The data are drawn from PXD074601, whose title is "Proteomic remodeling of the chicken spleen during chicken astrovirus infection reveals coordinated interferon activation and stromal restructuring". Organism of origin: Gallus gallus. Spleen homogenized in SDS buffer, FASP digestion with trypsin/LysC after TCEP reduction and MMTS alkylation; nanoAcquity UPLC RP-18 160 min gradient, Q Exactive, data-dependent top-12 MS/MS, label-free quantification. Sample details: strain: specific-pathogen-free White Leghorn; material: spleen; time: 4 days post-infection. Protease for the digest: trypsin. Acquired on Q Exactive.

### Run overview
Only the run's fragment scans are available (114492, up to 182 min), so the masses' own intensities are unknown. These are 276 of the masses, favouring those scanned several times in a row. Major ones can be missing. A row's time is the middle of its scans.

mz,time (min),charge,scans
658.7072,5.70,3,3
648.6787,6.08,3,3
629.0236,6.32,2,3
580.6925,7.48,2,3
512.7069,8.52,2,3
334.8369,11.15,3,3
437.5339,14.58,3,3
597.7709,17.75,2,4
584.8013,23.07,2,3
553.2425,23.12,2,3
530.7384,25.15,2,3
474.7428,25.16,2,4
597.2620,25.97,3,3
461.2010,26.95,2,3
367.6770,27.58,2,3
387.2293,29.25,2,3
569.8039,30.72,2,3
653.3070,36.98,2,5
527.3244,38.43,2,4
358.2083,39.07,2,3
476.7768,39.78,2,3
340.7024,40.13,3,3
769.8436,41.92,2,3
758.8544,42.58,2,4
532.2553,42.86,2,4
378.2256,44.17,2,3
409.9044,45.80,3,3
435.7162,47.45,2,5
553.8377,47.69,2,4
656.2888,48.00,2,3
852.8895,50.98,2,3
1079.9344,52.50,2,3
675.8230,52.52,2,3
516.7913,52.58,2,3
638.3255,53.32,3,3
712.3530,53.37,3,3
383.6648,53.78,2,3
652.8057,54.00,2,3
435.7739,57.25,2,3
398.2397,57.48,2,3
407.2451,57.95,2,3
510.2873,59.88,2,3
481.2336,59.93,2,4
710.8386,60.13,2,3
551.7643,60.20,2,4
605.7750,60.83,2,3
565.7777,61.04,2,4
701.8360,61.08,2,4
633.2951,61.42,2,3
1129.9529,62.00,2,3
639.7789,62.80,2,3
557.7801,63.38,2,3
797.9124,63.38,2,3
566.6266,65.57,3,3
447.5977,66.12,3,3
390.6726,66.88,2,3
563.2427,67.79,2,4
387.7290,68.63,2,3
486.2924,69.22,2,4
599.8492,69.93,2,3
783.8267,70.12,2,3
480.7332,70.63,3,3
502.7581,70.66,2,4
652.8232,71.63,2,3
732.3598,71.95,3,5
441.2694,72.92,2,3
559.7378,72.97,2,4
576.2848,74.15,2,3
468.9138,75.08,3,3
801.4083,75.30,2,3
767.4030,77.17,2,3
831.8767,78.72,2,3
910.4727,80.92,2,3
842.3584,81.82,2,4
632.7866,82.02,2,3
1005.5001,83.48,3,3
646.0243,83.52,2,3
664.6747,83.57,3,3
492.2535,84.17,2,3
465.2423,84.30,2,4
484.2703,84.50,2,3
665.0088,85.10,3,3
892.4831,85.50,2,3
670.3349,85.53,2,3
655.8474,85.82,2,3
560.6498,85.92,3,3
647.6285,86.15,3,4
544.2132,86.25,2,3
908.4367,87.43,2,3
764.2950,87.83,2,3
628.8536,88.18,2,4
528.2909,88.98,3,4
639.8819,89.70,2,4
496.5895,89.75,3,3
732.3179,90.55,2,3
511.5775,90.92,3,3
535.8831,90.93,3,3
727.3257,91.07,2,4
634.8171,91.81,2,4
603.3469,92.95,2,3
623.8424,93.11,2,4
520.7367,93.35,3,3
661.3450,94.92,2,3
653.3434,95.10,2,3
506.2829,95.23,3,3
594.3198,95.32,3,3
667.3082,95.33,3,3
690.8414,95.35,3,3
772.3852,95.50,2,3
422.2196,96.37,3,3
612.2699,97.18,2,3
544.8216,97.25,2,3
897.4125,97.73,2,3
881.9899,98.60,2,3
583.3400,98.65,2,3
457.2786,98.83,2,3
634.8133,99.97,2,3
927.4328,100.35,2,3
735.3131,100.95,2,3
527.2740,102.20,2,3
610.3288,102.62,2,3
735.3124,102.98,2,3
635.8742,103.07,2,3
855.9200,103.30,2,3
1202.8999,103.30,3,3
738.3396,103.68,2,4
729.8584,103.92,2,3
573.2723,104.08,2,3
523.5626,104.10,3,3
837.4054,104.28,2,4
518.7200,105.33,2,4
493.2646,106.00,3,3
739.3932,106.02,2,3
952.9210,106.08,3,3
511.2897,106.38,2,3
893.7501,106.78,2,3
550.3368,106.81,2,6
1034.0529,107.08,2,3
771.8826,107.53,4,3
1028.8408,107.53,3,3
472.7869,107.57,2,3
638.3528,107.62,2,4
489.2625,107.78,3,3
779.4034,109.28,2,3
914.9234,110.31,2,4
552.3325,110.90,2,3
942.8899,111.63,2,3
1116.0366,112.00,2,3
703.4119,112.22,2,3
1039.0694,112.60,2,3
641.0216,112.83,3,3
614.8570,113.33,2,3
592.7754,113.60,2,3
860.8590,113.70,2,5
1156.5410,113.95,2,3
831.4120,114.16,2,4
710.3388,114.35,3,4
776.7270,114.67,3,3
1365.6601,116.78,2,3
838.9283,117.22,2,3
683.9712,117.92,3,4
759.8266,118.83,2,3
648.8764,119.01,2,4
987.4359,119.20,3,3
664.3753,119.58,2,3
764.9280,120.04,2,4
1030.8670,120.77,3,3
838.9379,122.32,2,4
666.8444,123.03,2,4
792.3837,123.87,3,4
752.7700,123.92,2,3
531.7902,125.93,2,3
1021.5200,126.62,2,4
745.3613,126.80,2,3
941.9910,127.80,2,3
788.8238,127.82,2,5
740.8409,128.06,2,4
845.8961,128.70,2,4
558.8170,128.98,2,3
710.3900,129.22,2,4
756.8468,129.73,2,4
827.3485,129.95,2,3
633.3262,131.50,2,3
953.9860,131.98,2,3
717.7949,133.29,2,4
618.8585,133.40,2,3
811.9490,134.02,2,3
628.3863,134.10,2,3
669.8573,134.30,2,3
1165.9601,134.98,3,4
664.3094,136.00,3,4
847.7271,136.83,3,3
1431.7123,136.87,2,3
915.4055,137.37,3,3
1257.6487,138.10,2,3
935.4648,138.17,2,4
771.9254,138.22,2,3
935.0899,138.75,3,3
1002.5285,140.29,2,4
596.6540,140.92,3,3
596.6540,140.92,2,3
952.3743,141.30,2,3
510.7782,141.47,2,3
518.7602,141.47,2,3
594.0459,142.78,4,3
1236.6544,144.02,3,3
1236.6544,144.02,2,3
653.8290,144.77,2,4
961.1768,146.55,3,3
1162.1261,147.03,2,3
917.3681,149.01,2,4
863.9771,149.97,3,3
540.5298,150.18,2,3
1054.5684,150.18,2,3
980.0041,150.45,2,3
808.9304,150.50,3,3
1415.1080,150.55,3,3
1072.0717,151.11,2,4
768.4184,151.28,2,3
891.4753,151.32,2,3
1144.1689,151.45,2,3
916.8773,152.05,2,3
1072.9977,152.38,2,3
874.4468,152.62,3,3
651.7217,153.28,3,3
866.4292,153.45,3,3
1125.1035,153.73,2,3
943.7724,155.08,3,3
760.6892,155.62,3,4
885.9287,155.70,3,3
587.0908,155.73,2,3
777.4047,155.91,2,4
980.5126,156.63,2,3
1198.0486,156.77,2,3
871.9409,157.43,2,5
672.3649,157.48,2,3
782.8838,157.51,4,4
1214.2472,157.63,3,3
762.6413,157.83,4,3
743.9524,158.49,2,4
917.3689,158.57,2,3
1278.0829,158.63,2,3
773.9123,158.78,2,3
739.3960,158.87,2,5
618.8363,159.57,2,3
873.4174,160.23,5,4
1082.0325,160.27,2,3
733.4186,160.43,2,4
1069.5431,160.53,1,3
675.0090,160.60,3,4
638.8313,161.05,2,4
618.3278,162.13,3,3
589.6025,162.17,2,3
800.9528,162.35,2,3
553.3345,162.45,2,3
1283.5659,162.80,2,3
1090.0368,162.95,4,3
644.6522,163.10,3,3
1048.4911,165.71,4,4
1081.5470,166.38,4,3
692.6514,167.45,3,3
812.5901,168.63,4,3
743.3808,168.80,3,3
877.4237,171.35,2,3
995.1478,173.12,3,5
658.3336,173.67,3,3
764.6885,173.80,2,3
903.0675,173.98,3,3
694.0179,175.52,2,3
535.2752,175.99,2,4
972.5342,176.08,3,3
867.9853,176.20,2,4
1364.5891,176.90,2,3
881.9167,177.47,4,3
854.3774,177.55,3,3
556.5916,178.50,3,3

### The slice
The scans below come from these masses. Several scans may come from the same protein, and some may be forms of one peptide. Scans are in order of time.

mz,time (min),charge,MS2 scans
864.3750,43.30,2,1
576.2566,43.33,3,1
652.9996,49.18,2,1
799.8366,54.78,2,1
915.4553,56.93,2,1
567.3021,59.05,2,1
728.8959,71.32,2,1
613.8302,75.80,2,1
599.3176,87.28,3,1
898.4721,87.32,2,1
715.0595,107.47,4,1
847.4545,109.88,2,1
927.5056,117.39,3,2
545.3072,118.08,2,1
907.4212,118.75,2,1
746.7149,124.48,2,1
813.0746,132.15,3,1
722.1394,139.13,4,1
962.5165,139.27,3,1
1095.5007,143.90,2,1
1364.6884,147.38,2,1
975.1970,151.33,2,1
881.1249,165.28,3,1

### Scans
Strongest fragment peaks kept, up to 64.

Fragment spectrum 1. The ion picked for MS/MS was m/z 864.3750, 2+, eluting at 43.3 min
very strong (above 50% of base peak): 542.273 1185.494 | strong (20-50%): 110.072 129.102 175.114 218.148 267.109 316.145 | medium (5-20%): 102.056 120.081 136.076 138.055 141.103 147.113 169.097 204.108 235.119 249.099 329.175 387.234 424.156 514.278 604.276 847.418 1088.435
Fragment matches:
y_1	147.113
y_2	218.148
y_10	1088.435
y_11	1185.494
b_4	542.273
y_1-H2O	129.102
a_4	514.278
internal PA-CO	141.103
internal PA	169.097
internal HP	235.119
internal EH-H2O	249.099
internal EH	267.109
imm(E)	102.056
imm(H)	110.072
imm(F)	120.081
imm(Y)	136.076
First choice: KFEHPATAC[Methylthio]YGEEAK selected as M+1
Chance of being right: 0.75
Protein: Alpha-2-macroglobulin (A2M, A0A8V0ZSN0), if the peptide is right

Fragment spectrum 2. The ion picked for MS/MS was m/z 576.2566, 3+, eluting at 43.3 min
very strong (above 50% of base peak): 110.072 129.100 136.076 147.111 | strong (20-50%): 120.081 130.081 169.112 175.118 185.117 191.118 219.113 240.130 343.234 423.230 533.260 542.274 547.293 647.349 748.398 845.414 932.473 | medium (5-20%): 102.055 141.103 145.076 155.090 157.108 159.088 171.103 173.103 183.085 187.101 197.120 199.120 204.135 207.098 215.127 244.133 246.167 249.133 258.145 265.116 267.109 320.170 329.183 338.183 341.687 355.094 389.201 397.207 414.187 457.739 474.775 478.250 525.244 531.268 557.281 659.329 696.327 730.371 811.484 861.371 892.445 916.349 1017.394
Fragment matches:
y_1	147.111
y_5	533.260
y_6	696.327
y_8	916.349
y_9	1017.394
b_4	542.274
b_5²⁺	320.170
y_3-H2O	329.183
b_4-NH3	525.244
b_7-H2O²⁺	397.207
imm(E)	102.055
imm(H)	110.072
imm(F)	120.081
imm(Y)	136.076
First choice: KFEHPATAC[Methylthio]YGEEAK
Chance of being right: 0.99
Protein: Alpha-2-macroglobulin (A2M, A0A8V0ZSN0)

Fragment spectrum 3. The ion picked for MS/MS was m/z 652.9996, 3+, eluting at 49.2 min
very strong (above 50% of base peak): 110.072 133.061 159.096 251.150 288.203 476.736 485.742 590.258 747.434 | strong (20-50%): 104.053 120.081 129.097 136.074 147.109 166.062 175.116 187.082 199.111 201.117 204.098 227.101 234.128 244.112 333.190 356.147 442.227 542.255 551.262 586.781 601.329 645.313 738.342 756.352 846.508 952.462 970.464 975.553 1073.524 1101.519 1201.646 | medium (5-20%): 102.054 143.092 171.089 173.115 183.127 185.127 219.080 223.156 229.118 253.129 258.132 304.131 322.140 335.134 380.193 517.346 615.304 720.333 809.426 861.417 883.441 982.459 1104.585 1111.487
Fragment matches:
y_4	517.346
y_6	747.434
y_7	846.508
y_8	975.553
y_9	1104.585
y_10	1201.646
y_10²⁺	601.329
y_16³⁺	615.304
b_2	251.150
b_3	380.193
b_7	756.352
b_9	982.459
b_10	1111.487
b_7-H2O	738.342
a_2	223.156
internal PEE	356.147
imm(E)	102.054
imm(H)	110.072
First choice: IHETSSTPEEVTETIRK
Chance of being right: 0.99
Protein: Alpha-2-macroglobulin (A2M, A0A8V0ZSN0)

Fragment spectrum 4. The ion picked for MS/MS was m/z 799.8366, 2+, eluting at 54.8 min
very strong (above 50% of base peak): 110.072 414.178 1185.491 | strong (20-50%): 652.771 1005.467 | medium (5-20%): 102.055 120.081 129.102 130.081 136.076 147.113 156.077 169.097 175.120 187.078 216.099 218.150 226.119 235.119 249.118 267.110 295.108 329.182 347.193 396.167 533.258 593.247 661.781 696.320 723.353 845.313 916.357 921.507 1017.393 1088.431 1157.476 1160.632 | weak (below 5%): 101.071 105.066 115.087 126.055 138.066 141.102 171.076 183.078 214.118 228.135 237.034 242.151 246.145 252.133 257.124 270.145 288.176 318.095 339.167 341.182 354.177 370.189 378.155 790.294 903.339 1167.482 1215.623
Relative to scan 2, the neutral mass is about 128.09 Da lighter. The peaks in common include that scan's y_1, y_5, y_6, y_8 and y_9. Shifted by that mass: scan 2's b_4 to 414.178 (b_3 here).
Fragment matches:
y_1	147.113
y_2	218.150
y_3	347.193
y_5	533.258
y_6	696.320
y_7	845.313
y_8	916.357
y_9	1017.393
y_10	1088.431
y_11	1185.491
y_11²⁺	593.247
y_12²⁺	661.781
b_3	414.178
b_8	903.339
y_1-H2O	129.102
y_3-H2O	329.182
y_11-H2O	1167.482
y_12-H2O²⁺	652.771
b_3-H2O	396.167
internal PA-CO	141.102
internal PA	169.097
internal HP	235.119
internal PAT-H2O	252.133
internal EH	267.110
internal PAT	270.145
internal PATA	341.182
imm(E)	102.055
imm(H)	110.072
imm(F)	120.081
imm(Y)	136.076
First choice: FEHPATAC[Methylthio]YGEEAK
Chance of being right: 0.99
Protein: Alpha-2-macroglobulin (A2M, A0A8V0ZSN0)

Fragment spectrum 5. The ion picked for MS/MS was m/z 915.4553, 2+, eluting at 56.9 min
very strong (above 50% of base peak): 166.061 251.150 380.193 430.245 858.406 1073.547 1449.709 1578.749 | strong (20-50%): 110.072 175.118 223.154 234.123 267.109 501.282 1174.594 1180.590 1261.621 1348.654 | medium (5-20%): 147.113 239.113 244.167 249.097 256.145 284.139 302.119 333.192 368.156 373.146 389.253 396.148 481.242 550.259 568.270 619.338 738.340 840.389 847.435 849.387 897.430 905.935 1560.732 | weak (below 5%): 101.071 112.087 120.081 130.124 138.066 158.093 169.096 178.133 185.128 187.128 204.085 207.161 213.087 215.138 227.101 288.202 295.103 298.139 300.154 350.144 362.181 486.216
Fragment matches:
y_1	175.118
y_2	288.202
y_3	389.253
y_5	619.338
y_9	1073.547
y_10	1174.594
y_11	1261.621
y_12	1348.654
y_13	1449.709
y_14	1578.749
y_15²⁺	858.406
b_2	251.150
b_3	380.193
b_4	481.242
b_5	568.270
y_1-NH3	158.093
y_14-H2O	1560.732
b_3-H2O	362.181
b_5-H2O	550.259
b_7-H2O	738.340
a_2	223.154
prec-H2O²⁺	905.935
internal TI	215.138
internal PE	227.101
internal HE-CO	239.113
internal HE-H2O	249.097
internal HE	267.109
internal HET-H2O	350.144
internal HET	368.156
imm(H)	110.072
imm(R-NH3)	112.087
First choice: IHETSSTPEEVTETIR selected as M+1
Chance of being right: 0.99
Protein: Alpha-2-macroglobulin (A2M, A0A8V0ZSN0)

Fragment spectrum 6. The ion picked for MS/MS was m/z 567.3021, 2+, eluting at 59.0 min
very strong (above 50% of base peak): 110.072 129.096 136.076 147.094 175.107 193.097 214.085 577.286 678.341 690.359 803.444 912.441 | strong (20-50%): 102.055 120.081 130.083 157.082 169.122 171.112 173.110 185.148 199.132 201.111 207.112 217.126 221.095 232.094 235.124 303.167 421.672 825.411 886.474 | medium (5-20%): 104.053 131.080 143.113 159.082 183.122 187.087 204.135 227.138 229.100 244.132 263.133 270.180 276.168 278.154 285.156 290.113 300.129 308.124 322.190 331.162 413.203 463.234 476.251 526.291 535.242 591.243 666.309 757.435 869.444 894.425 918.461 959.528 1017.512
Fragment matches:
y_2	278.154
y_4	463.234
y_6	690.359
y_7	803.444
y_9	959.528
b_3	232.094
b_4	331.162
b_3-H2O	214.085
a_4	303.167
imm(M)	104.053
First choice: SSGVLLNNAMK
Chance of being right: 0.99
Protein: Alpha-2-macroglobulin (A2M, A0A8V0ZSN0)
Further peaks fit a co-eluting peptide: GYSFTTTAER, charge 2, m/z 566.77; its peaks: b_3 308.124, y_4 476.251, y_6 678.341, y_7 825.411, y_8 912.441

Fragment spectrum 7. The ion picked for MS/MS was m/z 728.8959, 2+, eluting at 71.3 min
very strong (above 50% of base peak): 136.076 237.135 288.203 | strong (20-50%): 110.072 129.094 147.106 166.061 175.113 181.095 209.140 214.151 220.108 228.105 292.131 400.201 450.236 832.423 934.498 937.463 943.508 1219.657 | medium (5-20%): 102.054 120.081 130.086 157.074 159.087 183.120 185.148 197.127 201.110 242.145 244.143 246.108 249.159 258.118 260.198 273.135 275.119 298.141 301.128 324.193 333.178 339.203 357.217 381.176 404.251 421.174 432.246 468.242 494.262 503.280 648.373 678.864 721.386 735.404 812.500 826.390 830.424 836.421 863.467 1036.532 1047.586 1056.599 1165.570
Fragment matches:
y_3	333.178
y_4	432.246
y_5	503.280
y_8	830.424
y_9	943.508
y_10	1056.599
y_11	1219.657
y_12²⁺	678.864
b_2	237.135
b_3	400.201
y_1-NH3	130.086
a_2	209.140
internal PEA	298.141
imm(E)	102.054
imm(H)	110.072
imm(Y)	136.076
First choice: VHYILTPEAVGEK selected as M+1
Chance of being right: 0.99
Protein: Alpha-2-macroglobulin (A2M, A0A8V0ZSN0)

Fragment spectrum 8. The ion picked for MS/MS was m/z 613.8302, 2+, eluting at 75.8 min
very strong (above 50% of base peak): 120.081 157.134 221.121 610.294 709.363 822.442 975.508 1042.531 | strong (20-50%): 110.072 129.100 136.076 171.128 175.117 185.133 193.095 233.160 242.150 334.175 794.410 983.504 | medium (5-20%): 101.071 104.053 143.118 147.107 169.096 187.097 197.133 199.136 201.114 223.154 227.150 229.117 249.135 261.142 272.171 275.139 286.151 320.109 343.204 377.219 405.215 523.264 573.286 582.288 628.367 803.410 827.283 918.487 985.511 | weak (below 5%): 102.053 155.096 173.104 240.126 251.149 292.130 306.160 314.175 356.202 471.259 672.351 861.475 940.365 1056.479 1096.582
Fragment matches:
y_1	175.117
y_4	523.264
y_5	610.294
y_6	709.363
y_7	822.442
y_8	985.511
y_9	1042.531
b_3	242.150
b_4	405.215
y_2-NH3	286.151
a_2	157.134
a_4	377.219
internal YQ	292.130
internal IGY	334.175
imm(Q)	101.071
imm(Y)	136.076
First choice: AIGYLVSGYQR
Chance of being right: 0.99
Protein: Alpha-2-macroglobulin (A2M, A0A8V0ZSN0)

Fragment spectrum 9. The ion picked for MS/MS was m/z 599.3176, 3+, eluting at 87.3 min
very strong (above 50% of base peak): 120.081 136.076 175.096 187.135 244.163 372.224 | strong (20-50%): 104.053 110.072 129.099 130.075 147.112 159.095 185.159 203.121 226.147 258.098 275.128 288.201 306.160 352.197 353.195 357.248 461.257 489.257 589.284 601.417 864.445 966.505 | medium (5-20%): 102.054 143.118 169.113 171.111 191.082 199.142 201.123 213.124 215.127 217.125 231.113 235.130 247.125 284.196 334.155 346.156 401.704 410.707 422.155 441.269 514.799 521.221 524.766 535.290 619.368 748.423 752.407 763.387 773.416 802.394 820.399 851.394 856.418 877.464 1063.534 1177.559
Fragment matches:
y_1	147.112
y_2	244.163
y_3	357.248
y_6	748.423
y_7	877.464
b_3	352.197
b_4	489.257
b_7	820.399
b_7²⁺	410.707
b_9²⁺	524.766
b_10	1177.559
b_10²⁺	589.284
b_7-H2O	802.394
b_7-H2O²⁺	401.704
a_4	461.257
internal EEY	422.155
internal VEEY	521.221
imm(E)	102.054
imm(H)	110.072
imm(F)	120.081
imm(Y)	136.076
First choice: TIHHPFSVEEYVLPK
Chance of being right: 0.99
Protein: Alpha-2-macroglobulin (A2M, A0A8V0ZSN0)

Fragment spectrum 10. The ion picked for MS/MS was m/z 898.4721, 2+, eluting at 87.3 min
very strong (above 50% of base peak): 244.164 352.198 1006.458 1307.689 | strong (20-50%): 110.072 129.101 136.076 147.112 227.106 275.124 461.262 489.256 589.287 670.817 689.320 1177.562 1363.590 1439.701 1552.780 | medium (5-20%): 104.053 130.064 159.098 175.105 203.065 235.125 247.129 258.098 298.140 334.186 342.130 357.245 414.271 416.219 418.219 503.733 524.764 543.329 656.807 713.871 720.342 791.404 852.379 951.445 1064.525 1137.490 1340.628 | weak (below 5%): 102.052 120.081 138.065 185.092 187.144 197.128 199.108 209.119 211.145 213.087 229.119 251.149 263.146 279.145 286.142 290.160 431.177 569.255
The same neutral mass as scan 9, in a different charge state and at about the same time. The peaks in common include scan 9's b_3, b_4, b_9²⁺, b_10, b_10²⁺, y_1, y_2 and y_3.
Fragment matches:
y_1	147.112
y_2	244.164
y_3	357.245
y_11	1307.689
y_13²⁺	791.404
b_3	352.198
b_4	489.256
b_9²⁺	524.764
b_10	1177.562
b_10²⁺	589.287
b_11	1340.628
b_11²⁺	670.817
b_12	1439.701
b_12²⁺	720.342
b_13	1552.780
y_1-H2O	129.101
y_12-H2O²⁺	713.871
b_2-H2O	197.128
b_3-H2O	334.186
a_2	187.144
a_4	461.262
internal LP	211.145
internal VE	229.119
internal HH-CO	247.129
internal IH	251.149
internal HH	275.124
imm(H)	110.072
imm(F)	120.081
imm(Y)	136.076
First choice: TIHHPFSVEEYVLPK
Chance of being right: 0.99
Protein: Alpha-2-macroglobulin (A2M, A0A8V0ZSN0)

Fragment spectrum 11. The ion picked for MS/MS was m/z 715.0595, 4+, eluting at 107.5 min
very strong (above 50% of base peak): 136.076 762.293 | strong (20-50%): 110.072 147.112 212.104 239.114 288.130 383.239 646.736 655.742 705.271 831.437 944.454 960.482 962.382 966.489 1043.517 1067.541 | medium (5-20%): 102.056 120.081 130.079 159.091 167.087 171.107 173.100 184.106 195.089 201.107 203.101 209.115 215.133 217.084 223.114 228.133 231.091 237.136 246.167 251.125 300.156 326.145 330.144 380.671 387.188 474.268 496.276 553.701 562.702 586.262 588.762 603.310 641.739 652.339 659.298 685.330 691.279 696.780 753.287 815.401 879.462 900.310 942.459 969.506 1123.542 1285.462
Fragment matches:
y_1	147.112
y_3	383.239
y_7	831.437
y_8	960.482
y_9	1123.542
b_2	239.114
b_3	326.145
b_7	900.310
b_9²⁺	562.702
b_10²⁺	655.742
b_11²⁺	705.271
b_12²⁺	762.293
y_8-H2O	942.459
y_11-NH3²⁺	659.298
b_9-H2O²⁺	553.701
b_10-H2O²⁺	646.736
b_12-H2O²⁺	753.287
internal NP	212.104
internal HV	237.136
imm(E)	102.056
imm(H)	110.072
imm(F)	120.081
imm(Y)	136.076
imm(W)	159.091
First choice: THSYC[Methylthio]FDHSWVNPNYEDGYLHVK
Chance of being right: 0.99
Protein: Alpha-2-macroglobulin (A2M, A0A8V0ZSN0)
Further peaks fit a co-eluting peptide: HAEGTYTSDITSYLEGQAAK, charge 3, m/z 714.67; its peaks: y_5 474.268, y_6 603.310, y_8 879.462, b_9 962.382, y_9 966.489, y_10 1067.541

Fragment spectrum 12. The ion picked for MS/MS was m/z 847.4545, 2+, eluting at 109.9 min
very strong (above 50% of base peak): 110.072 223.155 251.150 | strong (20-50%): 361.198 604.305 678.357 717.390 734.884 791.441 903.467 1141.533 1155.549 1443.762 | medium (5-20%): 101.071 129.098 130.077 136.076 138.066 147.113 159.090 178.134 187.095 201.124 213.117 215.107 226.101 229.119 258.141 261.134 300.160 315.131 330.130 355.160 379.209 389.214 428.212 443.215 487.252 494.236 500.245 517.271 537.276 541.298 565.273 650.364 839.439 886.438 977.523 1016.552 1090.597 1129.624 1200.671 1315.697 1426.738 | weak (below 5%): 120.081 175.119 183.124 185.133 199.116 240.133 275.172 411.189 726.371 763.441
Fragment matches:
y_1	147.113
y_2	275.172
y_3	389.214
y_4	517.271
y_5	604.305
y_6	717.390
y_7	903.467
y_8	1016.552
y_10	1200.671
y_11	1315.697
y_12	1443.762
b_2	251.150
b_3	379.209
b_4	494.236
b_5	565.273
b_6	678.357
b_7	791.441
b_8	977.523
b_9	1090.597
y_4-NH3	500.245
y_7-NH3	886.438
y_12-NH3	1426.738
b_3-H2O	361.198
a_2	223.155
a_5	537.276
a_6	650.364
a_7	763.441
internal LS	201.124
internal QDA	315.131
internal IQDA	428.212
imm(Q)	101.071
imm(H)	110.072
imm(W)	159.090
First choice: HIQDALIWLSQNQK
Chance of being right: 0.99
Protein: Alpha-2-macroglobulin (A2M, A0A8V0ZSN0)

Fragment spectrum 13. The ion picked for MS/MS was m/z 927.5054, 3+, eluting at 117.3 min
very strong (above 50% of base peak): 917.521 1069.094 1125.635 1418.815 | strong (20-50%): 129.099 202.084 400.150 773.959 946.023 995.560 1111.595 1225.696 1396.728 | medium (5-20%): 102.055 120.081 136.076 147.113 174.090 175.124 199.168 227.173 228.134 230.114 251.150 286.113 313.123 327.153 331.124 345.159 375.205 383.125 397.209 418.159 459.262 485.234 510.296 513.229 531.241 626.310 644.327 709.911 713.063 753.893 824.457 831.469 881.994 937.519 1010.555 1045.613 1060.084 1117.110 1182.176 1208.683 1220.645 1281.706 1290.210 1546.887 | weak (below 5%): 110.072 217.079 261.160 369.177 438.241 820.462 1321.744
Fragment matches:
y_7	820.462
y_8	917.521
y_8²⁺	459.262
y_9	1045.613
y_10	1208.683
y_12	1418.815
y_12²⁺	709.911
y_13²⁺	773.959
y_14²⁺	831.469
y_15²⁺	881.994
y_16²⁺	946.023
y_17²⁺	995.560
y_18²⁺	1069.094
y_19²⁺	1125.635
y_20²⁺	1182.176
y_21²⁺	1225.696
y_22²⁺	1290.210
b_2	202.084
b_3	331.124
b_4	418.159
b_5	531.241
b_6	644.327
y_16-NH3²⁺	937.519
y_18-H2O²⁺	1060.084
y_19-NH3²⁺	1117.110
y_22-NH3²⁺	1281.706
b_4-H2O	400.150
b_5-H2O	513.229
b_6-H2O	626.310
a_2	174.090
internal LI	227.173
internal VQ	228.134
internal QT	230.114
internal IF	261.160
internal FVQ	375.205
imm(E)	102.055
imm(F)	120.081
imm(Y)	136.076
First choice: NSESLIFVQTDKPIYKPGQTVLFR
Chance of being right: 0.99
Protein: Alpha-2-macroglobulin (A2M, A0A8V0ZSN0)

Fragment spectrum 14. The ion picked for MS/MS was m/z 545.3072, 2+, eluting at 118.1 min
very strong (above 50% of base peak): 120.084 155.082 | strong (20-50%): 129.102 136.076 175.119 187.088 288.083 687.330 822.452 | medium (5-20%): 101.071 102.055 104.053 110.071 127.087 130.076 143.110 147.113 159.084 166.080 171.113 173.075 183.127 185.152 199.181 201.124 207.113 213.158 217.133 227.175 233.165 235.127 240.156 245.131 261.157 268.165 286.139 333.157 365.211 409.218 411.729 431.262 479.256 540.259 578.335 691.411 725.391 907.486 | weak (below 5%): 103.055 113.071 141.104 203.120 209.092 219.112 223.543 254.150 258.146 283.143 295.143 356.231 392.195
Fragment matches:
y_1	147.113
y_4	431.262
y_5	578.335
y_7	822.452
y_7²⁺	411.729
b_2	155.082
b_3	268.165
y_1-H2O	129.102
y_3-H2O	356.231
a_2	127.087
internal FGQ	333.157
internal PFF	392.195
imm(Q)	101.071
First choice: PGIPFFGQVK
Chance of being right: 0.99
Protein: Alpha-2-macroglobulin (A2M, A0A8V0ZSN0)

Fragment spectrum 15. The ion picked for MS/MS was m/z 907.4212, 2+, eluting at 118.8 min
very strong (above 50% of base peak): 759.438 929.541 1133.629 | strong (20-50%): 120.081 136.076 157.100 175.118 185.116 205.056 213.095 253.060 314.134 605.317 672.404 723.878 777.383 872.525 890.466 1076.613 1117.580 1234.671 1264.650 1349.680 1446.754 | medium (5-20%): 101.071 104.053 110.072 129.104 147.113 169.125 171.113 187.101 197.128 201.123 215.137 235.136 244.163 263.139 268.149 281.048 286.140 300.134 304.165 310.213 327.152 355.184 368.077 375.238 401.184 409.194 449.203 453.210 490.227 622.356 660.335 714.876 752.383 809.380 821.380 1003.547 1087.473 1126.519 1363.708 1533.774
Fragment matches:
y_1	175.118
y_3	375.238
y_6	672.404
y_7	759.438
y_8	872.525
y_9	929.541
y_10	1076.613
y_11	1133.629
y_12	1234.671
y_13	1349.680
y_14	1446.754
y_14²⁺	723.878
y_15	1533.774
b_2	281.048
b_3	368.077
y_14-H2O²⁺	714.876
internal GL	171.113
internal LS	201.123
internal SPT	286.140
internal PDT	314.134
imm(M)	104.053
imm(F)	120.081
First choice: C[Methylthio]MSPDTGFGLSPTVSLR
Chance of being right: 0.99
Protein: Alpha-2-macroglobulin (A2M, A0A8V0ZSN0)

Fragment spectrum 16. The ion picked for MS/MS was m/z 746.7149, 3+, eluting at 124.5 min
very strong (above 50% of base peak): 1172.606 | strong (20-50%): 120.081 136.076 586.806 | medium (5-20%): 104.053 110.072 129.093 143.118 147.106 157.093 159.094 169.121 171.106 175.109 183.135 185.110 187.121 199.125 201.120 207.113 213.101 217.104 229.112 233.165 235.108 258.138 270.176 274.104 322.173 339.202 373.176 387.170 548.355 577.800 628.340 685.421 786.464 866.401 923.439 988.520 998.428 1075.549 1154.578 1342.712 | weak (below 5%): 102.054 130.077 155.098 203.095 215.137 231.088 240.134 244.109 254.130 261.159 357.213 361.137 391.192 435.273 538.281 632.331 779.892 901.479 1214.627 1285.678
Fragment matches:
y_3	435.273
y_4	548.355
y_5	685.421
y_6	786.464
y_7	901.479
y_8	988.520
y_9	1075.549
y_9²⁺	538.281
y_10	1172.606
y_10²⁺	586.806
y_11	1285.678
y_12	1342.712
y_14²⁺	779.892
b_4	357.213
y_10-H2O	1154.578
y_10-H2O²⁺	577.800
b_4-H2O	339.202
internal SF-CO	207.113
internal LF-CO	233.165
internal SF	235.108
internal LF	261.159
internal SEG	274.104
internal SSEG	361.137
imm(E)	102.054
imm(H)	110.072
imm(F)	120.081
First choice: VGLSFSSSEGLPSSDTHLLFR selected as M+2
Chance of being right: 0.99
Protein: Alpha-2-macroglobulin (A2M, A0A8V0ZSN0)

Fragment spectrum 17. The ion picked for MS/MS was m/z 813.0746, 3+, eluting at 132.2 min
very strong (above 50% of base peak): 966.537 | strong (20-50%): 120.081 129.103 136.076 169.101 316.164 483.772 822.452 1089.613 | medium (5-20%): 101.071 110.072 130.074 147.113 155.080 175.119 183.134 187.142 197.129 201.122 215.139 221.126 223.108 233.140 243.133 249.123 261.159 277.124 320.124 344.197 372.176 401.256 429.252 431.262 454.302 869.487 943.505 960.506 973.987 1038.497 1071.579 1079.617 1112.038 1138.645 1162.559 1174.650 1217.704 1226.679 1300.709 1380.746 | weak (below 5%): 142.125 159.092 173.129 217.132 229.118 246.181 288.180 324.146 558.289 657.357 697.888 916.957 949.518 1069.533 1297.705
Relative to scan 14, the neutral mass is about 1347.60 Da heavier. Shared peaks include that scan's y_1, y_4 and y_7.
Fragment matches:
y_1	147.113
y_2	246.181
y_4	431.262
y_7	822.452
y_10	1089.613
y_11	1217.704
y_16²⁺	916.957
y_17²⁺	973.987
y_18²⁺	1038.497
y_19²⁺	1112.038
y_20²⁺	1162.559
b_2	215.139
y_1-H2O	129.103
b_2-H2O	197.129
b_3-H2O	344.197
a_2	187.142
imm(Q)	101.071
imm(F)	120.081
imm(Y)	136.076
First choice: ITFENSDSYYKPGIPFFGQVK
Chance of being right: 0.99
Protein: Alpha-2-macroglobulin (A2M, A0A8V0ZSN0)

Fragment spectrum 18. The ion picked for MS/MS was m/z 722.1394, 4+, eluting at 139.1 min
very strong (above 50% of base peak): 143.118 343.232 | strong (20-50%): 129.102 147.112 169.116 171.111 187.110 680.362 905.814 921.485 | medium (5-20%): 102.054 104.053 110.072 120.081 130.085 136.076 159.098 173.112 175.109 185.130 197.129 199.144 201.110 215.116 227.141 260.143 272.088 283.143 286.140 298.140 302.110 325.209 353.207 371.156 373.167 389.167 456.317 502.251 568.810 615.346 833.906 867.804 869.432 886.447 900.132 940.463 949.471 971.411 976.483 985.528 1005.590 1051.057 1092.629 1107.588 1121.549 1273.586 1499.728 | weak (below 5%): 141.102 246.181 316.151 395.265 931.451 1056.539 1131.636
Fragment matches:
y_1	147.112
y_2	246.181
y_3	343.232
y_4	456.317
y_9	1005.590
y_10	1092.629
y_11²⁺	615.346
y_17²⁺	921.485
y_18²⁺	985.528
y_19²⁺	1051.057
y_20²⁺	1107.588
y_25³⁺	905.814
b_2	171.111
b_3	286.140
b_4	373.167
y_1-H2O	129.102
y_1-NH3	130.085
a_2	143.118
internal PV	197.129
internal MK	260.143
internal PEA	298.140
internal DLS	316.151
internal VDSS	389.167
imm(E)	102.054
imm(M)	104.053
imm(H)	110.072
imm(Y)	136.076
First choice: AVDSSVLLMKPEADLSHSSVYSLLPVK
Chance of being right: 0.99
Protein: Alpha-2-macroglobulin (A2M, A0A8V0ZSN0)

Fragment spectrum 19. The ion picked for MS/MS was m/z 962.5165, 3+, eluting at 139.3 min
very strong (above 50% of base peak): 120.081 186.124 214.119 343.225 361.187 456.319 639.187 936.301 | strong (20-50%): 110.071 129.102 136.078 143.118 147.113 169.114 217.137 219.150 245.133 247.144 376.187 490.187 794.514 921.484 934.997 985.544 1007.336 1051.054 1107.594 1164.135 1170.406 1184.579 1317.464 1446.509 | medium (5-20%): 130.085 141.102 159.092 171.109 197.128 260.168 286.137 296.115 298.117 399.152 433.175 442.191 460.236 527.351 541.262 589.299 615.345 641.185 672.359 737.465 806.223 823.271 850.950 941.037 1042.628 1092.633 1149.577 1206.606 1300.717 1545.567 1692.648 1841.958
The same neutral mass as scan 18, in a different charge state and at about the same time. The peaks in common include that scan's y_1, y_4, y_10, y_11²⁺, y_17²⁺, y_18²⁺, y_19²⁺ and y_20²⁺.
Fragment matches:
y_1	147.113
y_4	456.319
y_10	1092.633
y_11²⁺	615.345
y_17	1841.958
y_17²⁺	921.484
y_18²⁺	985.544
y_19²⁺	1051.054
y_20²⁺	1107.594
y_21²⁺	1164.135
y_24²⁺	1300.717
b_3	286.137
b_7	672.359
y_1-H2O	129.102
y_1-NH3	130.085
b_5-H2O	442.191
b_6-H2O	541.262
b_23-H2O²⁺	1206.606
a_2	143.118
imm(H)	110.071
imm(Y)	136.078
First choice: AVDSSVLLMKPEADLSHSSVYSLLPVK
Chance of being right: 0.90
Protein: Alpha-2-macroglobulin (A2M, A0A8V0ZSN0)

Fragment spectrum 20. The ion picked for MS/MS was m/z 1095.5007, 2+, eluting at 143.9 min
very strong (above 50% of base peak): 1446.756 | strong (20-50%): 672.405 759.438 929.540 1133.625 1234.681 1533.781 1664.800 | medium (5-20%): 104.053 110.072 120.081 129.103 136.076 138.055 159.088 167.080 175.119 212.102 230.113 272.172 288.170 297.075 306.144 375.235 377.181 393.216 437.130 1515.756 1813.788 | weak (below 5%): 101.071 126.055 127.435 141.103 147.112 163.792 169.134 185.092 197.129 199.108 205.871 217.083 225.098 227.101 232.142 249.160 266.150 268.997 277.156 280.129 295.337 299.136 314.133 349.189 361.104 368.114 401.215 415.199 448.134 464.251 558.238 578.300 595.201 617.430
Relative to scan 15, this peptide measures about 376.16 Da heavier. Shared peaks include scan 15's y_3, y_6, y_7, y_9, y_11, y_12, y_14 and y_15.
Fragment matches:
y_1	175.119
y_3	375.235
y_6	672.405
y_7	759.438
y_9	929.540
y_11	1133.625
y_12	1234.681
y_14	1446.756
y_15	1533.781
b_3	230.113
b_4	377.181
b_3-H2O	212.102
a_4	349.189
internal SP-H2O	167.080
internal SP	185.092
internal PT	199.108
internal DT	217.083
internal FC[Methylthio]	297.075
internal SAF	306.144
internal PDT	314.133
imm(M)	104.053
imm(F)	120.081
First choice: ASAFC[Methylthio]MSPDTGFGLSPTVSLR
Chance of being right: 0.99
Protein: Alpha-2-macroglobulin (A2M, A0A8V0ZSN0)

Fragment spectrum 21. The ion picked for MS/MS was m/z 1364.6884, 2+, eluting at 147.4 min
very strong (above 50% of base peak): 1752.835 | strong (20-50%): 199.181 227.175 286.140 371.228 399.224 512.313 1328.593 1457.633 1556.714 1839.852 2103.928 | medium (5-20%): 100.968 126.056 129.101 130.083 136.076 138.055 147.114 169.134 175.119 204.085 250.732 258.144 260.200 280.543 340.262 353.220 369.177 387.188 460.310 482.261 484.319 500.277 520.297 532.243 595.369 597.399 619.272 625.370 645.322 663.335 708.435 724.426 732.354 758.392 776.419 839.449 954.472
Fragment matches:
y_1	147.114
y_2	260.200
y_4	460.310
y_6	724.426
y_7	839.449
y_8	954.472
y_11	1328.593
y_12	1457.633
y_13	1556.714
y_15	1752.835
y_16	1839.852
b_2	227.175
b_3	340.262
b_5	512.313
y_1-H2O	129.101
b_7-H2O	708.435
a_2	199.181
internal LN[Deamidated]G	286.140
internal N[Deamidated]GIT	387.188
internal ILN[Deamidated]G	399.224
imm(Y)	136.076
First choice: IILN[Deamidated]GITYSPVVEMNEDDTYSILK
Chance of being right: 0.90
Protein: Alpha-2-macroglobulin (A2M, A0A8V0ZSN0)

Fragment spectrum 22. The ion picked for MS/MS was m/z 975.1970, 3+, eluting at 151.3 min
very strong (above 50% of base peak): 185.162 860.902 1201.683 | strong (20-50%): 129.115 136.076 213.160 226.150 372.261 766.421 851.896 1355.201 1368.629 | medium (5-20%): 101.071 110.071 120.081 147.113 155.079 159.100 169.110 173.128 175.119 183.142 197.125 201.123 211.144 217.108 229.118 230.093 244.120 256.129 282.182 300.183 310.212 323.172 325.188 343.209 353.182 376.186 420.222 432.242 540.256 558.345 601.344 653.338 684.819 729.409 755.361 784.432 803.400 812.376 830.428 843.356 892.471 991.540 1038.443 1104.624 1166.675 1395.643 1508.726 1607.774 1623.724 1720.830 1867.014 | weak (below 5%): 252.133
Fragment matches:
y_1	147.113
y_3	372.261
y_6	729.409
y_7	892.471
y_8	991.540
y_9	1104.624
y_10	1201.683
y_10²⁺	601.344
y_23²⁺	1355.201
b_2	213.160
b_13	1508.726
b_14	1607.774
b_3-H2O	282.182
a_2	185.162
internal VLP	310.212
internal PLN	325.188
imm(H)	110.071
imm(F)	120.081
imm(Y)	136.076
First choice: IVSLDENFHPLNEVLPLVYIEDPKK selected as M+2
Chance of being right: 0.90
Protein: Alpha-2-macroglobulin (A2M, A0A8V0ZSN0)

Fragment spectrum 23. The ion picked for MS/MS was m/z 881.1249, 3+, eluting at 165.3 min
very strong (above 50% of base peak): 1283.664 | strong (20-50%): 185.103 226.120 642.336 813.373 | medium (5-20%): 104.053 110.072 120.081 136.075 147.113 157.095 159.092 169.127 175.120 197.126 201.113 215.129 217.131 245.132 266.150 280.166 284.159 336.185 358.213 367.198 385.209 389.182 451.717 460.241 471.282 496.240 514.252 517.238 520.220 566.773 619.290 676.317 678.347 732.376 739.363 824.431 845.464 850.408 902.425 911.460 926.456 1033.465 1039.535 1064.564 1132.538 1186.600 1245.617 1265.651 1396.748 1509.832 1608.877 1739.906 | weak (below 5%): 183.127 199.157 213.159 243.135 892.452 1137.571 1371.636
Fragment matches:
y_1	147.113
y_4	460.241
y_6	676.317
y_7	813.373
y_8	926.456
y_9	1039.535
y_10	1186.600
y_11	1283.664
y_11²⁺	642.336
y_12	1396.748
y_13	1509.832
y_18²⁺	1064.564
b_3	284.159
b_4	385.209
b_5	514.252
b_7	739.363
b_8	902.425
b_9	1033.465
b_10	1132.538
b_11	1245.617
y_11-H2O	1265.651
b_3-H2O	266.150
b_4-H2O	367.198
b_5-H2O	496.240
a_2	157.095
internal PV	197.126
internal VL	213.159
internal PQ	226.120
internal LPF	358.213
internal PQY	389.182
internal PQYM	520.220
internal PQYMV	619.290
internal PQYMVL	732.376
imm(M)	104.053
imm(H)	110.072
imm(F)	120.081
imm(Y)	136.075
First choice: SPVTEPQYMVLLPFLIHTDSPEK
Chance of being right: 0.80
Could also be: PSVTEPQYMVLLPFLIHTDSPEK [0.20]
Two adjacent residues could be the other way round.
Protein: Alpha-2-macroglobulin (A2M, A0A8V0ZSN0), if the peptide is right

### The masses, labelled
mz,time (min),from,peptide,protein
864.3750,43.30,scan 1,KFEHPATAC[Methylthio]YGEEAK selected as M+1 (uncertain),"A2M, if the peptide is right"
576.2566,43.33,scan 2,KFEHPATAC[Methylthio]YGEEAK,A2M
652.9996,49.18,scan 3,IHETSSTPEEVTETIRK,A2M
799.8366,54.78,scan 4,FEHPATAC[Methylthio]YGEEAK,A2M
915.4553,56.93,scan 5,IHETSSTPEEVTETIR selected as M+1,A2M
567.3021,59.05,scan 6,SSGVLLNNAMK,A2M
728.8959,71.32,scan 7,VHYILTPEAVGEK selected as M+1,A2M
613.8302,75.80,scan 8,AIGYLVSGYQR,A2M
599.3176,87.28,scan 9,TIHHPFSVEEYVLPK,A2M
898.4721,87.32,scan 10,TIHHPFSVEEYVLPK,A2M
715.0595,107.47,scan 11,THSYC[Methylthio]FDHSWVNPNYEDGYLHVK,A2M
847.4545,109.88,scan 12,HIQDALIWLSQNQK,A2M
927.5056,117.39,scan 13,NSESLIFVQTDKPIYKPGQTVLFR,A2M
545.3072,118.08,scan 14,PGIPFFGQVK,A2M
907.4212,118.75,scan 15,C[Methylthio]MSPDTGFGLSPTVSLR,A2M
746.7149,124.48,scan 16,VGLSFSSSEGLPSSDTHLLFR selected as M+2,A2M
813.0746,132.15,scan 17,ITFENSDSYYKPGIPFFGQVK,A2M
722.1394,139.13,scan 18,AVDSSVLLMKPEADLSHSSVYSLLPVK,A2M
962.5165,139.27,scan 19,AVDSSVLLMKPEADLSHSSVYSLLPVK,A2M
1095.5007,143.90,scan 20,ASAFC[Methylthio]MSPDTGFGLSPTVSLR,A2M
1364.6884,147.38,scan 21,IILN[Deamidated]GITYSPVVEMNEDDTYSILK,A2M
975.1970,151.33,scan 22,IVSLDENFHPLNEVLPLVYIEDPKK selected as M+2,A2M
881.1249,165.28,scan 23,SPVTEPQYMVLLPFLIHTDSPEK (uncertain),"A2M, if the peptide is right"

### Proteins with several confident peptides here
- Scans 2, 3, 4, 5, 6, 7, 8, 9, 10, 11, 12, 13, 14, 15, 16, 17, 18, 19, 20, 21 and 22: 19 peptides of Alpha-2-macroglobulin (A2M, A0A8V0ZSN0). These scans cover residues 123-171, 213-227, 270-284, 350-370, 426-448, 477-489, 567-587, 598-624, 650-673, 727-743, 777-797, 1014-1024, 1071-1084 and 1091-1101 of its 1492 residues. Scans 1 and 23 may belong here too.